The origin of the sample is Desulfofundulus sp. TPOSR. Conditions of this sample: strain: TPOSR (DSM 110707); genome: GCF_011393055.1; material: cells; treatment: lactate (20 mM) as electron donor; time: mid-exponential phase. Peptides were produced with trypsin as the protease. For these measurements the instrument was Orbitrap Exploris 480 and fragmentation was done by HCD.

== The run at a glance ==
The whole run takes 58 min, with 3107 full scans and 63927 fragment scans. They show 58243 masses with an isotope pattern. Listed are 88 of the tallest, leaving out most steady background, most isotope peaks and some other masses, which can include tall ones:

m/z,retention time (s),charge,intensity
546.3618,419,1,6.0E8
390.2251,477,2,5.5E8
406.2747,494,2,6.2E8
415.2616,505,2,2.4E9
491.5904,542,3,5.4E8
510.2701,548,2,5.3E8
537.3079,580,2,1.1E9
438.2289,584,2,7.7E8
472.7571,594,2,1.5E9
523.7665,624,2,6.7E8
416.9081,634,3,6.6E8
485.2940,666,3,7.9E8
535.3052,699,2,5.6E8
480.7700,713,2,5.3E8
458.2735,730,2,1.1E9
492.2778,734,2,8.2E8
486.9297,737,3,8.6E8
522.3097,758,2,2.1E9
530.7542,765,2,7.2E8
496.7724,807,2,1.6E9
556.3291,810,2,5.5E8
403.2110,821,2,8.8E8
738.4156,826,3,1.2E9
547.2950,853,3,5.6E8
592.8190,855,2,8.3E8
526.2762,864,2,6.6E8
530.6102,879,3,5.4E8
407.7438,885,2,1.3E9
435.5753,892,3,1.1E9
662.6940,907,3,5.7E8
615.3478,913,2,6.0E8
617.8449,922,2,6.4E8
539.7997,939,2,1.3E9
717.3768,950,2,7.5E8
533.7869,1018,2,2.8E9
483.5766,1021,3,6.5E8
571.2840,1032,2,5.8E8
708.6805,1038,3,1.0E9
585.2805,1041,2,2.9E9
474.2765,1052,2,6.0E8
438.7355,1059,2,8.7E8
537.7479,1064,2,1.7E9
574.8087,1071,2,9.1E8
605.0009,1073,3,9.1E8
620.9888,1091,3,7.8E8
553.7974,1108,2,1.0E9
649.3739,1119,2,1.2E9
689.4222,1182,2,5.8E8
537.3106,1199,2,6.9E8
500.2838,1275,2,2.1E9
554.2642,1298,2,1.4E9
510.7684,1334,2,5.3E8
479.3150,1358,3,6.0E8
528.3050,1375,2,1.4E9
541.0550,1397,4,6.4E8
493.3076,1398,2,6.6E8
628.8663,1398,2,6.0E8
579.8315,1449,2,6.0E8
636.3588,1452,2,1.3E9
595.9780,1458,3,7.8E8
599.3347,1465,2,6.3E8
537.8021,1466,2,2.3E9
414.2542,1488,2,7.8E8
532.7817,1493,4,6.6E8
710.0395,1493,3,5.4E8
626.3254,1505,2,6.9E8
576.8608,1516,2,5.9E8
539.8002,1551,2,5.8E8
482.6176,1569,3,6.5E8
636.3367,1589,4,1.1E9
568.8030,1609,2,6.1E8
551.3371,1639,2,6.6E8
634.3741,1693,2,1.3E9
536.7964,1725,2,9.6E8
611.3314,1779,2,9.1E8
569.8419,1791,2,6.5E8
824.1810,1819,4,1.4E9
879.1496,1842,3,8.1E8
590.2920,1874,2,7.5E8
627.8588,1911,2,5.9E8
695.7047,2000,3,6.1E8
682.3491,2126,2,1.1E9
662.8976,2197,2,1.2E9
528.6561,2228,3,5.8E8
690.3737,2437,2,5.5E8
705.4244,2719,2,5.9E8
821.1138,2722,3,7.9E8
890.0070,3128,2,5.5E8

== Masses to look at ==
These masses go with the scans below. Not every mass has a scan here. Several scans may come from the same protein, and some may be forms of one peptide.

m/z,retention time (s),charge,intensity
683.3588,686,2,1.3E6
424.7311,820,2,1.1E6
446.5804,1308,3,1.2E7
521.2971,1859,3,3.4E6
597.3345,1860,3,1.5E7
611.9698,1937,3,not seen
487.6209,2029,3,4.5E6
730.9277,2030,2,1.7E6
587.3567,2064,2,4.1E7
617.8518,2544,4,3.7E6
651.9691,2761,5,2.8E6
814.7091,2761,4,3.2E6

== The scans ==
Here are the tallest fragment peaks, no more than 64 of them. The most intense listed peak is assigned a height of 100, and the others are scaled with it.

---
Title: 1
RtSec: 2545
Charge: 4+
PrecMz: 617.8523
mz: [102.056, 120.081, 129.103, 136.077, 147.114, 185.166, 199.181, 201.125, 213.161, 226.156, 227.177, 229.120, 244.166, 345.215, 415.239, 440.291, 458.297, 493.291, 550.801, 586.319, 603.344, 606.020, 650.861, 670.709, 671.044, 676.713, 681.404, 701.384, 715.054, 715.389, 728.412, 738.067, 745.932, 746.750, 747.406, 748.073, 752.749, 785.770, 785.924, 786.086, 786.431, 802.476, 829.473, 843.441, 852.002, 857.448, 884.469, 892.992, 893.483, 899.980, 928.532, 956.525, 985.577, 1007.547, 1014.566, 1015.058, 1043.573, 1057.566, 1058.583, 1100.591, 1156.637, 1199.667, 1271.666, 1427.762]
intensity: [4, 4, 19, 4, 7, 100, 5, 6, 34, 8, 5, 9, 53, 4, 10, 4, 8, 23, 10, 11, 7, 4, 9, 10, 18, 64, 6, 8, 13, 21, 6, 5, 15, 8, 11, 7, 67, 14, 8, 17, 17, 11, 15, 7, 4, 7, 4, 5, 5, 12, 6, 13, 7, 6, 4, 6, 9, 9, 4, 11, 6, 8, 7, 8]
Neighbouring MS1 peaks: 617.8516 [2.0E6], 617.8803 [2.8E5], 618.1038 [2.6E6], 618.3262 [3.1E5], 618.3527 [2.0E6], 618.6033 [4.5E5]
Sequence: LVIDPDRFLVTVDGVKQDLTPK - 0.99
Protein: Stage 0 sporulation protein A homolog (SAMN02745219_00660, A0A1M6CG43, Desulfofundulus thermosubterraneus)
Fragment matches:
- 120.081: imm F
- 129.103: y1-H2O
- 147.114: y1
- 185.166: a2
- 201.125: VT internal
- 213.161: b2
- 226.156: y2-H2O
- 229.120: ID internal
- 244.166: y2
- 345.215: y3
- 415.239: y7²⁺
- 440.291: y4-H2O
- 458.297: y4
- 493.291: y9²⁺
- 550.801: y10²⁺
- 606.020: y16³⁺
- 650.861: y12²⁺
- 671.044: b18³⁺
- 676.713: y18³⁺
- 701.384: y6
- 715.054: y19³⁺
- 715.389: y19³⁺+i
- 728.412: PDRFLV internal
- 752.749: y20³⁺
- 785.770: y21³⁺
- 829.473: y7
- 928.532: a8
- 956.525: b8
- 985.577: y9
- 1014.566: y18²⁺
- 1100.591: y10
- 1199.667: y11

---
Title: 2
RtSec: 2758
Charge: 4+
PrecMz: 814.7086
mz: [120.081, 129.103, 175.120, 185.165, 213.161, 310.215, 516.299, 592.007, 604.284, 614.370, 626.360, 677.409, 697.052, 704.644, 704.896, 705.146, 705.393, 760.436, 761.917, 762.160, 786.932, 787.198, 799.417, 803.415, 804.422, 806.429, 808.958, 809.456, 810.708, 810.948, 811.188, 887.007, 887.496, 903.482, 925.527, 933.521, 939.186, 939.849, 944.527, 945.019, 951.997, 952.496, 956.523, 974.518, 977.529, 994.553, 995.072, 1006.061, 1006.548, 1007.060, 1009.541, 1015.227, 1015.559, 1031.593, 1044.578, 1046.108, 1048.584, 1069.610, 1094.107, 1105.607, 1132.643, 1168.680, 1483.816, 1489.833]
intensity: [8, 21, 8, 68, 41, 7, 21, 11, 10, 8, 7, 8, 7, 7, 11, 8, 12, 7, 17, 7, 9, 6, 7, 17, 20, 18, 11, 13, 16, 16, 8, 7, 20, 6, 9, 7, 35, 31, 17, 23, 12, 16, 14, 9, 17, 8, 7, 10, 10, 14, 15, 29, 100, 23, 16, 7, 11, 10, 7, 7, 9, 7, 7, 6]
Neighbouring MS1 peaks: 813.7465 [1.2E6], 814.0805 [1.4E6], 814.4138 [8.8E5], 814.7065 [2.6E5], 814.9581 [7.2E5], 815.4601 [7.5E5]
Against scan 1, this peptide measures about 787.43 Da heavier. Recurring here: scan 1's b2 and b8. Moved by the same mass, divided by the ion's charge: that scan's y2 to 1031.593 (y8 here), y3 to 1132.643 (y9 here), y7²⁺ to 808.958 (y13²⁺ here), y9²⁺ to 887.007 (y15²⁺ here), y10²⁺ to 944.527 (y16²⁺ here).
Sequence: LVIDPDRFLVTVDGVKQDLTPKEFELLR - 0.99
Protein: Stage 0 sporulation protein A homolog (SAMN02745219_00660, A0A1M6CG43, Desulfofundulus thermosubterraneus)
Fragment matches:
- 120.081: imm F
- 175.120: y1
- 185.165: a2
- 213.161: b2
- 516.299: y8²⁺
- 614.370: y10-H2O²⁺
- 626.360: b11-H2O²⁺
- 677.409: y5
- 761.917: b14-H2O²⁺
- 808.958: y13²⁺
- 809.456: b7
- 887.007: y15²⁺
- 939.186: y24³⁺
- 944.527: y16²⁺
- 956.523: b8
- 977.529: y25³⁺
- 1006.061: b18²⁺
- 1015.227: y26³⁺
- 1015.559: y26³⁺+i
- 1031.593: y8
- 1044.578: y18²⁺
- 1069.610: b9
- 1094.107: y19²⁺
- 1132.643: y9
- 1168.680: b10
- 1483.816: b13

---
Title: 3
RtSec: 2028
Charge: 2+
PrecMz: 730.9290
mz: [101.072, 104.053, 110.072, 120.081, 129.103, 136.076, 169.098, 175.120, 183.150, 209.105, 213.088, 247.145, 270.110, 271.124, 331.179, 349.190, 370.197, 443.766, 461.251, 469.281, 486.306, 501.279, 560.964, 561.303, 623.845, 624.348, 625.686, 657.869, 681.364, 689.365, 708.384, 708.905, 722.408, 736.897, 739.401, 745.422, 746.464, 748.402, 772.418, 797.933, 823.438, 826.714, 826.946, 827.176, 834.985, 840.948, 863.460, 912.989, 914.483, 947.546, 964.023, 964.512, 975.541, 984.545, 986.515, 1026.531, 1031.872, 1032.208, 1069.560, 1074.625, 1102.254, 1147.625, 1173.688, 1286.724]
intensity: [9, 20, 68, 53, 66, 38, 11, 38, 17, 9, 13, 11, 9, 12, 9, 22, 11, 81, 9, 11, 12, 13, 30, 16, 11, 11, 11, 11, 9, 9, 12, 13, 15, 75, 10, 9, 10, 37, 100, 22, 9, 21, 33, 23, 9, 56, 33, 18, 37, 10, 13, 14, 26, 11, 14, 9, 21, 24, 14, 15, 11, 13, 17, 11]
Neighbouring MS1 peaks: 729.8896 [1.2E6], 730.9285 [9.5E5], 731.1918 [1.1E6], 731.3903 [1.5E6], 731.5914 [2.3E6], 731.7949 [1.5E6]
Sequence: MRVSQLFLPTLR - 0.90
Protein: Proline--tRNA ligase (proS, A0A1M6B4B7, Desulfofundulus thermosubterraneus)
Fragment matches:
- 101.072: imm Q
- 104.053: imm M
- 120.081: imm F
- 175.120: y1
- 271.124: b2-NH3
- 349.190: b6-H2O²⁺
- 370.197: b3-NH3
- 469.281: y4-NH3
- 486.306: y4
- 722.408: p-NH3²⁺
- 746.464: y6
- 947.546: a8
- 975.541: b8
- 1074.625: y9
- 1173.688: y10
- 1286.724: b11

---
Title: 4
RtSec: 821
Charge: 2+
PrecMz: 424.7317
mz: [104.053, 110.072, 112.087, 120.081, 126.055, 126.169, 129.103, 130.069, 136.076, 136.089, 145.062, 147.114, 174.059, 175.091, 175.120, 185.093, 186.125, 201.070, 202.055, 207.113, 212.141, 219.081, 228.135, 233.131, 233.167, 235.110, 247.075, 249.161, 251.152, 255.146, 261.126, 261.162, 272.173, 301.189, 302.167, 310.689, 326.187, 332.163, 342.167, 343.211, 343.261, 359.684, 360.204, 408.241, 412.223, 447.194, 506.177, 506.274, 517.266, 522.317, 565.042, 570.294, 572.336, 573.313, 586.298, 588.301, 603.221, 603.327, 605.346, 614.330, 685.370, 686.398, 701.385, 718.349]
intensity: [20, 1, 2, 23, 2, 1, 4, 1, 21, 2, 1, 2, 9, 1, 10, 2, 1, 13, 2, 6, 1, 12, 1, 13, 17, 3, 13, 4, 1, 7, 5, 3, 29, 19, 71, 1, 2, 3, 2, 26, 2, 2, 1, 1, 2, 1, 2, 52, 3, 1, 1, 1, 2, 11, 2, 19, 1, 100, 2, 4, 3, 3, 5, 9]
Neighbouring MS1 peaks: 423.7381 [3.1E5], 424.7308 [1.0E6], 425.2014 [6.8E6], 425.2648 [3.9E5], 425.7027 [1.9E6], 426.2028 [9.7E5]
Sequence: FLASEPGK - 0.98
Protein: Stage 0 sporulation protein A homolog (SAMN02745219_00660, A0A1M6CG43, Desulfofundulus thermosubterraneus)
Fragment matches:
- 120.081: imm F
- 129.103: y1-H2O
- 147.114: y1
- 186.125: y2-H2O
- 233.167: a2
- 261.162: b2
- 301.189: y3
- 412.223: y4-H2O
- 517.266: y5
- 570.294: y6-H2O
- 588.301: y6
- 701.385: y7

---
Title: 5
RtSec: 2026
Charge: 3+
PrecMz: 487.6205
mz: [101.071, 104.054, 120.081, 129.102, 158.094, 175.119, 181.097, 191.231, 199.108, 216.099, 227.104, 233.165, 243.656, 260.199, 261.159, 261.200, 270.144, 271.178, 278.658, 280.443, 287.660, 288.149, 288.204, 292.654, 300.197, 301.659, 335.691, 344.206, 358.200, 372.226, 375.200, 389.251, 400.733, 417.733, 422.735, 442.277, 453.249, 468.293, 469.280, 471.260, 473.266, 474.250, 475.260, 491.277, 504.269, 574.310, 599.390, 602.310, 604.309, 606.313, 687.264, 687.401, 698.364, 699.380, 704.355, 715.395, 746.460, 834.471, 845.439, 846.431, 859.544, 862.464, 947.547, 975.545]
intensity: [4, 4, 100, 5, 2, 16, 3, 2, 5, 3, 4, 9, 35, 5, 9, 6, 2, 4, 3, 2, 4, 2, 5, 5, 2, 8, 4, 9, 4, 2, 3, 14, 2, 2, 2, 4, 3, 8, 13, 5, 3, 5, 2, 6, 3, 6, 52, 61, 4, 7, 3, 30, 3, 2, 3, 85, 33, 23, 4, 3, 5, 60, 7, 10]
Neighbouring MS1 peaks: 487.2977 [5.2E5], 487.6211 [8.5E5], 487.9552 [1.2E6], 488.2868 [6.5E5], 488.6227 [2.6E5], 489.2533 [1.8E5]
The same neutral mass as scan 3, at another charge and at about the same time. Shared peaks include scan 3's b8, y1 and y6.
Sequence: MRVSQLFLPTLR - 0.99
Protein: Proline--tRNA ligase (proS, A0A1M6B4B7, Desulfofundulus thermosubterraneus)
Fragment matches:
- 101.071: imm Q
- 104.054: imm M
- 120.081: imm F
- 158.094: y1-NH3
- 175.119: y1
- 181.097: PT-H2O internal
- 199.108: PT internal
- 216.099: SQ internal
- 233.165: LF-CO internal
- 243.656: y4²⁺
- 261.159: LF internal
- 271.178: y2-NH3
- 288.149: b2
- 288.204: y2
- 292.654: b5-H2O²⁺
- 300.197: y5²⁺
- 301.659: b5²⁺
- 358.200: b6²⁺
- 372.226: y3-NH3
- 389.251: y3
- 422.735: b7-H2O²⁺
- 468.293: y4-H2O
- 469.280: y4-NH3
- 474.250: b4
- 599.390: y5
- 602.310: b5
- 687.401: a6
- 698.364: b6-NH3
- 715.395: b6
- 746.460: y6
- 834.471: a7
- 845.439: b7-NH3
- 859.544: y7
- 862.464: b7
- 947.547: a8
- 975.545: b8

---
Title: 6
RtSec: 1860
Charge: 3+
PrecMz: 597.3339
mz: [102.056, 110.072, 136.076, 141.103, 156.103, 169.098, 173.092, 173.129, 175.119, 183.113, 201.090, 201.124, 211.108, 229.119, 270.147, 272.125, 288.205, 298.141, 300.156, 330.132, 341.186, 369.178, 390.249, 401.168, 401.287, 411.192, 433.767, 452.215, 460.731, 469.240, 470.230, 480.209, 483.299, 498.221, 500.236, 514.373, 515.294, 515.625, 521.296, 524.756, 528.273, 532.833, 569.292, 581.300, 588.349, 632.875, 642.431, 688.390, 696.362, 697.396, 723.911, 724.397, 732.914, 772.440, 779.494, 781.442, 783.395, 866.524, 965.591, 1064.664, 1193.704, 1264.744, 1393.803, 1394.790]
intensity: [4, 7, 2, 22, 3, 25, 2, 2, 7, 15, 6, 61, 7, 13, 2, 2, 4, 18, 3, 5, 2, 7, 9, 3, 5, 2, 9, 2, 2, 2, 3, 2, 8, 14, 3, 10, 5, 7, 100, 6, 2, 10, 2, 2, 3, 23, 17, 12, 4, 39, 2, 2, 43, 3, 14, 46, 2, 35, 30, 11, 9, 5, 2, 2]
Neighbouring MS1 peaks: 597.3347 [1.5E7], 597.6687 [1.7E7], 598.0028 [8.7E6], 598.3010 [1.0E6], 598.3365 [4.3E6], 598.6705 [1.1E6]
Sequence: EVPAEAEVVSHQLLLR - 0.99
Protein: Proline--tRNA ligase (proS, A0A1M6B4B7, Desulfofundulus thermosubterraneus)
Fragment matches:
- 102.056: a1
- 110.072: imm H
- 141.103: PA-CO internal
- 169.098: PA internal
- 173.092: AE-CO internal
- 175.119: y1
- 201.090: AE internal
- 201.124: a2
- 211.108: b2-H2O
- 229.119: b2
- 272.125: AEA internal
- 288.205: y2
- 298.141: PAE internal
- 300.156: AEV internal
- 330.132: EAE internal
- 369.178: PAEA internal
- 390.249: y6²⁺
- 401.168: AEAE internal
- 401.287: y3
- 433.767: y7²⁺
- 483.299: y8²⁺
- 498.221: PAEAE internal
- 514.373: y4
- 521.296: y14³⁺
- 532.833: y9²⁺
- 588.349: y10-H2O²⁺
- 632.875: y11²⁺
- 642.431: y5
- 688.390: y12-H2O²⁺
- 697.396: y12²⁺
- 723.911: y13-H2O²⁺
- 724.397: y13-NH3²⁺
- 732.914: y13²⁺
- 772.440: y14-H2O²⁺
- 779.494: y6
- 781.442: y14²⁺
- 866.524: y7
- 965.591: y8
- 1064.664: y9
- 1193.704: y10
- 1264.744: y11

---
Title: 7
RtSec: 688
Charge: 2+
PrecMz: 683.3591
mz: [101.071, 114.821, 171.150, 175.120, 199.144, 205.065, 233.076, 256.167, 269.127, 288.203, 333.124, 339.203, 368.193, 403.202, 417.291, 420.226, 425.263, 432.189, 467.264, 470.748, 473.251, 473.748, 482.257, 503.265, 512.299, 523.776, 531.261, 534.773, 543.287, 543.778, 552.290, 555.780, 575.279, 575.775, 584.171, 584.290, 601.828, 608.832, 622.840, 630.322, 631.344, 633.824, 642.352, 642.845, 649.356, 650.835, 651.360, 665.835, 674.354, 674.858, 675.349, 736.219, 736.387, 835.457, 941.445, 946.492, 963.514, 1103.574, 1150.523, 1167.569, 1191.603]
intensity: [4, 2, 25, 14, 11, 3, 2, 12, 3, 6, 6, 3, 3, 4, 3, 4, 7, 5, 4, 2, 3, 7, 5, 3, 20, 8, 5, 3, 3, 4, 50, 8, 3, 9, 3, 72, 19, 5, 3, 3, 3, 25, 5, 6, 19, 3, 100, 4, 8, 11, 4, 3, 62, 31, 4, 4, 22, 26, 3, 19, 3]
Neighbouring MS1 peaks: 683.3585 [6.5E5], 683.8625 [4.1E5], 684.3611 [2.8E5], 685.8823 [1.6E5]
Sequence: VVGM(ox)QVSHSHIR - 0.99
Protein: Large ribosomal subunit protein bL28 (rpmB, A0A1M6KG55, Desulfofundulus thermosubterraneus)
Fragment matches:
- 101.071: imm Q
- 171.150: a2
- 175.120: y1
- 199.144: b2
- 205.065: GM(ox) internal
- 256.167: b3
- 288.203: y2
- 333.124: GM(ox)Q internal
- 339.203: b4-CH4SO
- 403.202: b4
- 425.263: y3
- 432.189: VGM(ox)Q internal
- 467.264: b5-CH4SO
- 473.251: y8-H2O²⁺
- 473.748: y8-NH3²⁺
- 482.257: y8²⁺
- 503.265: a5
- 512.299: y4
- 523.776: y9-CH4SO²⁺
- 531.261: b5
- 552.290: y10-CH4SO²⁺
- 555.780: y9²⁺
- 575.279: y10-H2O²⁺
- 575.775: y10-NH3²⁺
- 584.290: y10²⁺
- 601.828: y11-CH4SO²⁺
- 630.322: b6
- 631.344: y5-H2O
- 633.824: y11²⁺
- 649.356: y5
- 651.360: p-CH4SO²⁺
- 674.354: p-H2O²⁺
- 674.858: p-H2O²⁺+i
- 736.387: y6
- 835.457: y7
- 941.445: b9
- 946.492: y8-NH3
- 963.514: y8
- 1103.574: y10-CH4SO
- 1167.569: y10
- 1191.603: b11

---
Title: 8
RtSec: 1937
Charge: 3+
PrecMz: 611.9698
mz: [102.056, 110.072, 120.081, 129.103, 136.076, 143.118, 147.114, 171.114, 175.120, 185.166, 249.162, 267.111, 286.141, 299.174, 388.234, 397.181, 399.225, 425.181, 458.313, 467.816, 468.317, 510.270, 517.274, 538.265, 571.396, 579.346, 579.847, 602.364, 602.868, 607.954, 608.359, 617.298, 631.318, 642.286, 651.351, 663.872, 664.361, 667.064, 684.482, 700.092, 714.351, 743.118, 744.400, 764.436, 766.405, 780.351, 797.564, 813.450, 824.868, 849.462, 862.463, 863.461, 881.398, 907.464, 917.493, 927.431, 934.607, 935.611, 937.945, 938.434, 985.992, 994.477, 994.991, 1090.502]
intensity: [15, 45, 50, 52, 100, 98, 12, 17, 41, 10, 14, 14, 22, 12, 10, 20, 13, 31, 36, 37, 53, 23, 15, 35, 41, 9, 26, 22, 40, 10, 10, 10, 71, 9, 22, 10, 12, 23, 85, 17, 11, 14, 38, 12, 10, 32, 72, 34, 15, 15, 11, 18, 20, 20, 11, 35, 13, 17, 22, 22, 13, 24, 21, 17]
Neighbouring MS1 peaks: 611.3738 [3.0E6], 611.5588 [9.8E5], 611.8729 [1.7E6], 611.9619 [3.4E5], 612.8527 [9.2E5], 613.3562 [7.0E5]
Sequence: KFDPEYFYINEVNR - 0.99
Protein: Plasmid pRiA4b ORF-3 family protein (GFC01_10540, A0A6N7IRZ2, Desulfofundulus thermobenzoicus)
Fragment matches:
- 102.056: imm E
- 120.081: imm F
- 136.076: imm Y
- 175.120: y1
- 388.234: y3
- 517.274: y4
- 538.265: FYIN internal
- 617.298: b5
- 631.318: y5
- 744.400: y6
- 780.351: b6
- 907.464: y7
- 927.431: b7
- 1090.502: b8

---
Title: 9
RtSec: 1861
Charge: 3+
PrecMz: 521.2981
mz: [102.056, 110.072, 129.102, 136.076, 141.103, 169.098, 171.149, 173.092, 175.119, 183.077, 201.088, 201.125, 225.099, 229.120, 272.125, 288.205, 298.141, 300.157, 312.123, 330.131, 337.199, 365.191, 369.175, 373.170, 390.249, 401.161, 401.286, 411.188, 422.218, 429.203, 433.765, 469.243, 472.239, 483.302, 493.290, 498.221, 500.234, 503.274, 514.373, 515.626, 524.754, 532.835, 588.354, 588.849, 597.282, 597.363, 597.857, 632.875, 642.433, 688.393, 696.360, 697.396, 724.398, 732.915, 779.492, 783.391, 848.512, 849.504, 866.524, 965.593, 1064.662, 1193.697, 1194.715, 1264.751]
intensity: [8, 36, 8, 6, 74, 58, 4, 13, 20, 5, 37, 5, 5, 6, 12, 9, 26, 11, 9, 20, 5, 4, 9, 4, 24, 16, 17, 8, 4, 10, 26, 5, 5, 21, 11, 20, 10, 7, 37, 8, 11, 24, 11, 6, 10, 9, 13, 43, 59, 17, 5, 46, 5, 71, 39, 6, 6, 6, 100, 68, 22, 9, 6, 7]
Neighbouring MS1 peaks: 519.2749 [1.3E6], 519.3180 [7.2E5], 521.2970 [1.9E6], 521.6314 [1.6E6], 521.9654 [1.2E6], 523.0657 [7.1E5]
Compared with scan 6, the neutral mass is about 228.11 Da lighter. The two peak together, so the shorter may have broken off the longer in the ion source. Shared peaks include scan 6's y8²⁺, y9, y9²⁺, y10, y11, y11²⁺, y12²⁺ and y13²⁺.
Sequence: PAEAEVVSHQLLLR - 0.99
Protein: Proline--tRNA ligase (proS, A0A1M6B4B7, Desulfofundulus thermosubterraneus)
Fragment matches:
- 102.056: imm E
- 110.072: imm H
- 141.103: a2
- 169.098: b2
- 173.092: AE-CO internal
- 175.119: y1
- 183.077: AE-H2O internal
- 201.088: AE internal
- 201.125: EV-CO internal
- 225.099: SH internal
- 229.120: EV internal
- 272.125: AEA internal
- 288.205: y2
- 298.141: b3
- 300.157: AEV internal
- 330.131: EAE internal
- 369.175: b4
- 390.249: y6²⁺
- 401.286: y3
- 433.765: y7²⁺
- 483.302: y8²⁺
- 498.221: b5
- 514.373: y4
- 515.626: p-NH3³⁺
- 524.754: b10²⁺
- 532.835: y9²⁺
- 588.354: y10-H2O²⁺
- 632.875: y11²⁺
- 642.433: y5
- 688.393: y12-H2O²⁺
- 696.360: b7
- 697.396: y12²⁺
- 724.398: y13-NH3²⁺
- 732.915: y13²⁺
- 779.492: y6
- 783.391: b8
- 848.512: y7-H2O
- 849.504: y7-NH3
- 866.524: y7
- 965.593: y8
- 1064.662: y9
- 1193.697: y10
- 1264.751: y11

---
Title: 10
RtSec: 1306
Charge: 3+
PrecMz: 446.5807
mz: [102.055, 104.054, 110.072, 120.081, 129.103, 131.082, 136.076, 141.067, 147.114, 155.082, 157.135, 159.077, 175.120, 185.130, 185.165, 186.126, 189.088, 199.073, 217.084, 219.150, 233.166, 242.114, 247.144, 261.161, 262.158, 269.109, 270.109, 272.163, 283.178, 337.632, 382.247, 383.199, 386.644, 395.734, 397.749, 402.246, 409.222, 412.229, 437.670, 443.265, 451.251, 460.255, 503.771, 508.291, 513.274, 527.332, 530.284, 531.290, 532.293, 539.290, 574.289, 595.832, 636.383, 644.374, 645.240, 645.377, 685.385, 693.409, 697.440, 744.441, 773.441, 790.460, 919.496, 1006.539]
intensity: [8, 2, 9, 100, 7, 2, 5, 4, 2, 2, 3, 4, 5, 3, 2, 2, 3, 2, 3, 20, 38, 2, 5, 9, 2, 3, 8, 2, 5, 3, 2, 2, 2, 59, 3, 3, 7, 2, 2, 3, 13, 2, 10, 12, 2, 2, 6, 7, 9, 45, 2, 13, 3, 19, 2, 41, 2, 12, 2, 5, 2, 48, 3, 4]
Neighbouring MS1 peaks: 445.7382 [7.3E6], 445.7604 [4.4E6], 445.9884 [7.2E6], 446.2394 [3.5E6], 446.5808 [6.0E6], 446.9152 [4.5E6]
Relative to scan 4, this peptide measures about 489.27 Da heavier. The peaks in common include scan 4's b2. Moved by the same mass: that scan's y1 to 636.383 (y5 here), y3 to 790.460 (y7 here), y5 to 1006.539 (y9 here).
Sequence: FLASEPGKVFSR - 0.99
Protein: Stage 0 sporulation protein A homolog (SAMN02745219_00660, A0A1M6CG43, Desulfofundulus thermosubterraneus)
Fragment matches:
- 102.055: imm E
- 120.081: imm F
- 131.082: AS-CO internal
- 141.067: AS-H2O internal
- 155.082: PG internal
- 157.135: LA-CO internal
- 159.077: AS internal
- 175.120: y1
- 185.130: LA internal
- 186.126: GK internal
- 189.088: SE-CO internal
- 199.073: SE-H2O internal
- 217.084: SE internal
- 219.150: VF-CO internal
- 233.166: a2
- 247.144: VF internal
- 261.161: b2
- 272.163: LAS internal
- 283.178: PGK internal
- 382.247: PGKV internal
- 395.734: y7²⁺
- 409.222: y3
- 451.251: y8-H2O²⁺
- 460.255: y8²⁺
- 503.771: y9²⁺
- 508.291: y4
- 530.284: b10-NH3²⁺
- 539.290: y10²⁺
- 595.832: y11²⁺
- 636.383: y5
- 693.409: y6
- 773.441: y7-NH3
- 790.460: y7
- 919.496: y8
- 1006.539: y9

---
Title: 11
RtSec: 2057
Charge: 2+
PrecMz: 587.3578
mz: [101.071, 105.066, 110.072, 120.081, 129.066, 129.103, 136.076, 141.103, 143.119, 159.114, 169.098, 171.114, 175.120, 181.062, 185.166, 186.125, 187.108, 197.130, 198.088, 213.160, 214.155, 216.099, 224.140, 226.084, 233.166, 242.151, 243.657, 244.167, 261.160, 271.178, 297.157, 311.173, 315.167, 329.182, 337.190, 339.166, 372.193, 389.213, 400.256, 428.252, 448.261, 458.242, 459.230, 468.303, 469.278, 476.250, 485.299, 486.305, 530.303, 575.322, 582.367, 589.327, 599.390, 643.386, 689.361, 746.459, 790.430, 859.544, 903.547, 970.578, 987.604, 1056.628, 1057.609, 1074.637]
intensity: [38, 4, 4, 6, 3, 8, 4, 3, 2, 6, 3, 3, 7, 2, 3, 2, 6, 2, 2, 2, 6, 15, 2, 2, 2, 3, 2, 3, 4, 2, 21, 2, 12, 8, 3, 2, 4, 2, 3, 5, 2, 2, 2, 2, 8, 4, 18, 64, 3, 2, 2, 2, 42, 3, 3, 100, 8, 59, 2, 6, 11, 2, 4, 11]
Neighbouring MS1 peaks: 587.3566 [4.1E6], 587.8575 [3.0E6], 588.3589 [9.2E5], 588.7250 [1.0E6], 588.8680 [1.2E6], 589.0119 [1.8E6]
Compared with scan 5, this peptide measures about 287.14 Da lighter. The peaks in common include scan 5's y1, y5, y6 and y7. Moved by the same mass: that scan's b4 to 187.108 (b2 here), b5 to 315.167 (b3 here), b6 to 428.252 (b4 here), b7 to 575.322 (b5 here).
Sequence: VSQLFLPTLR - 0.99
Protein: Proline--tRNA ligase (proS, A0A1M6B4B7, Desulfofundulus thermosubterraneus)
Fragment matches:
- 101.071: imm Q
- 120.081: imm F
- 159.114: a2
- 169.098: b2-H2O
- 175.120: y1
- 187.108: b2
- 198.088: SQ-H2O internal
- 214.155: QL-CO internal
- 216.099: SQ internal
- 233.166: LF-CO internal
- 242.151: QL internal
- 261.160: LF internal
- 271.178: y2-NH3
- 297.157: b3-H2O
- 311.173: SQL-H2O internal
- 315.167: b3
- 329.182: SQL internal
- 400.256: a4
- 428.252: b4
- 469.278: y4-NH3
- 476.250: SQLF internal
- 485.299: y8-H2O²⁺
- 486.305: y4
- 575.322: b5
- 582.367: y5-NH3
- 599.390: y5
- 746.459: y6
- 859.544: y7
- 970.578: y8-NH3
- 987.604: y8
- 1056.628: y9-H2O
- 1057.609: y9-NH3
- 1074.637: y9

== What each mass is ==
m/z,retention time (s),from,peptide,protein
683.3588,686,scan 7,VVGM(ox)QVSHSHIR,rpmB
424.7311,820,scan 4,FLASEPGK,Stage 0 sporulation protein A homolog (A0A1M6CG43)
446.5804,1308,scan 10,FLASEPGKVFSR,Stage 0 sporulation protein A homolog (A0A1M6CG43)
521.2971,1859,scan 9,PAEAEVVSHQLLLR,proS
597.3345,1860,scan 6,EVPAEAEVVSHQLLLR,proS
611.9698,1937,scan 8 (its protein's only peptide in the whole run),KFDPEYFYINEVNR,Plasmid pRiA4b ORF-3 family protein (A0A6N7IRZ2) (rests on one peptide)
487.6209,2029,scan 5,MRVSQLFLPTLR,proS
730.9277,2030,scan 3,MRVSQLFLPTLR,proS
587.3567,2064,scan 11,VSQLFLPTLR,proS
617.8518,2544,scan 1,LVIDPDRFLVTVDGVKQDLTPK,Stage 0 sporulation protein A homolog (A0A1M6CG43)
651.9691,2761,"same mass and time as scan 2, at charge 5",LVIDPDRFLVTVDGVKQDLTPKEFELLR,Stage 0 sporulation protein A homolog (A0A1M6CG43)
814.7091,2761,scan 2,LVIDPDRFLVTVDGVKQDLTPKEFELLR,Stage 0 sporulation protein A homolog (A0A1M6CG43)

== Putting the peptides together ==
- Scans 1, 2, 4 and 10: 4 peptides of Stage 0 sporulation protein A homolog (SAMN02745219_00660, A0A1M6CG43, Desulfofundulus thermosubterraneus). These scans cover residues 143-182 of its 236 residues.
- Scans 3, 5, 6, 9 and 11: 4 peptides of Proline--tRNA ligase (proS, A0A1M6B4B7, Desulfofundulus thermosubterraneus). These scans cover residues 1-28 of its 571 residues.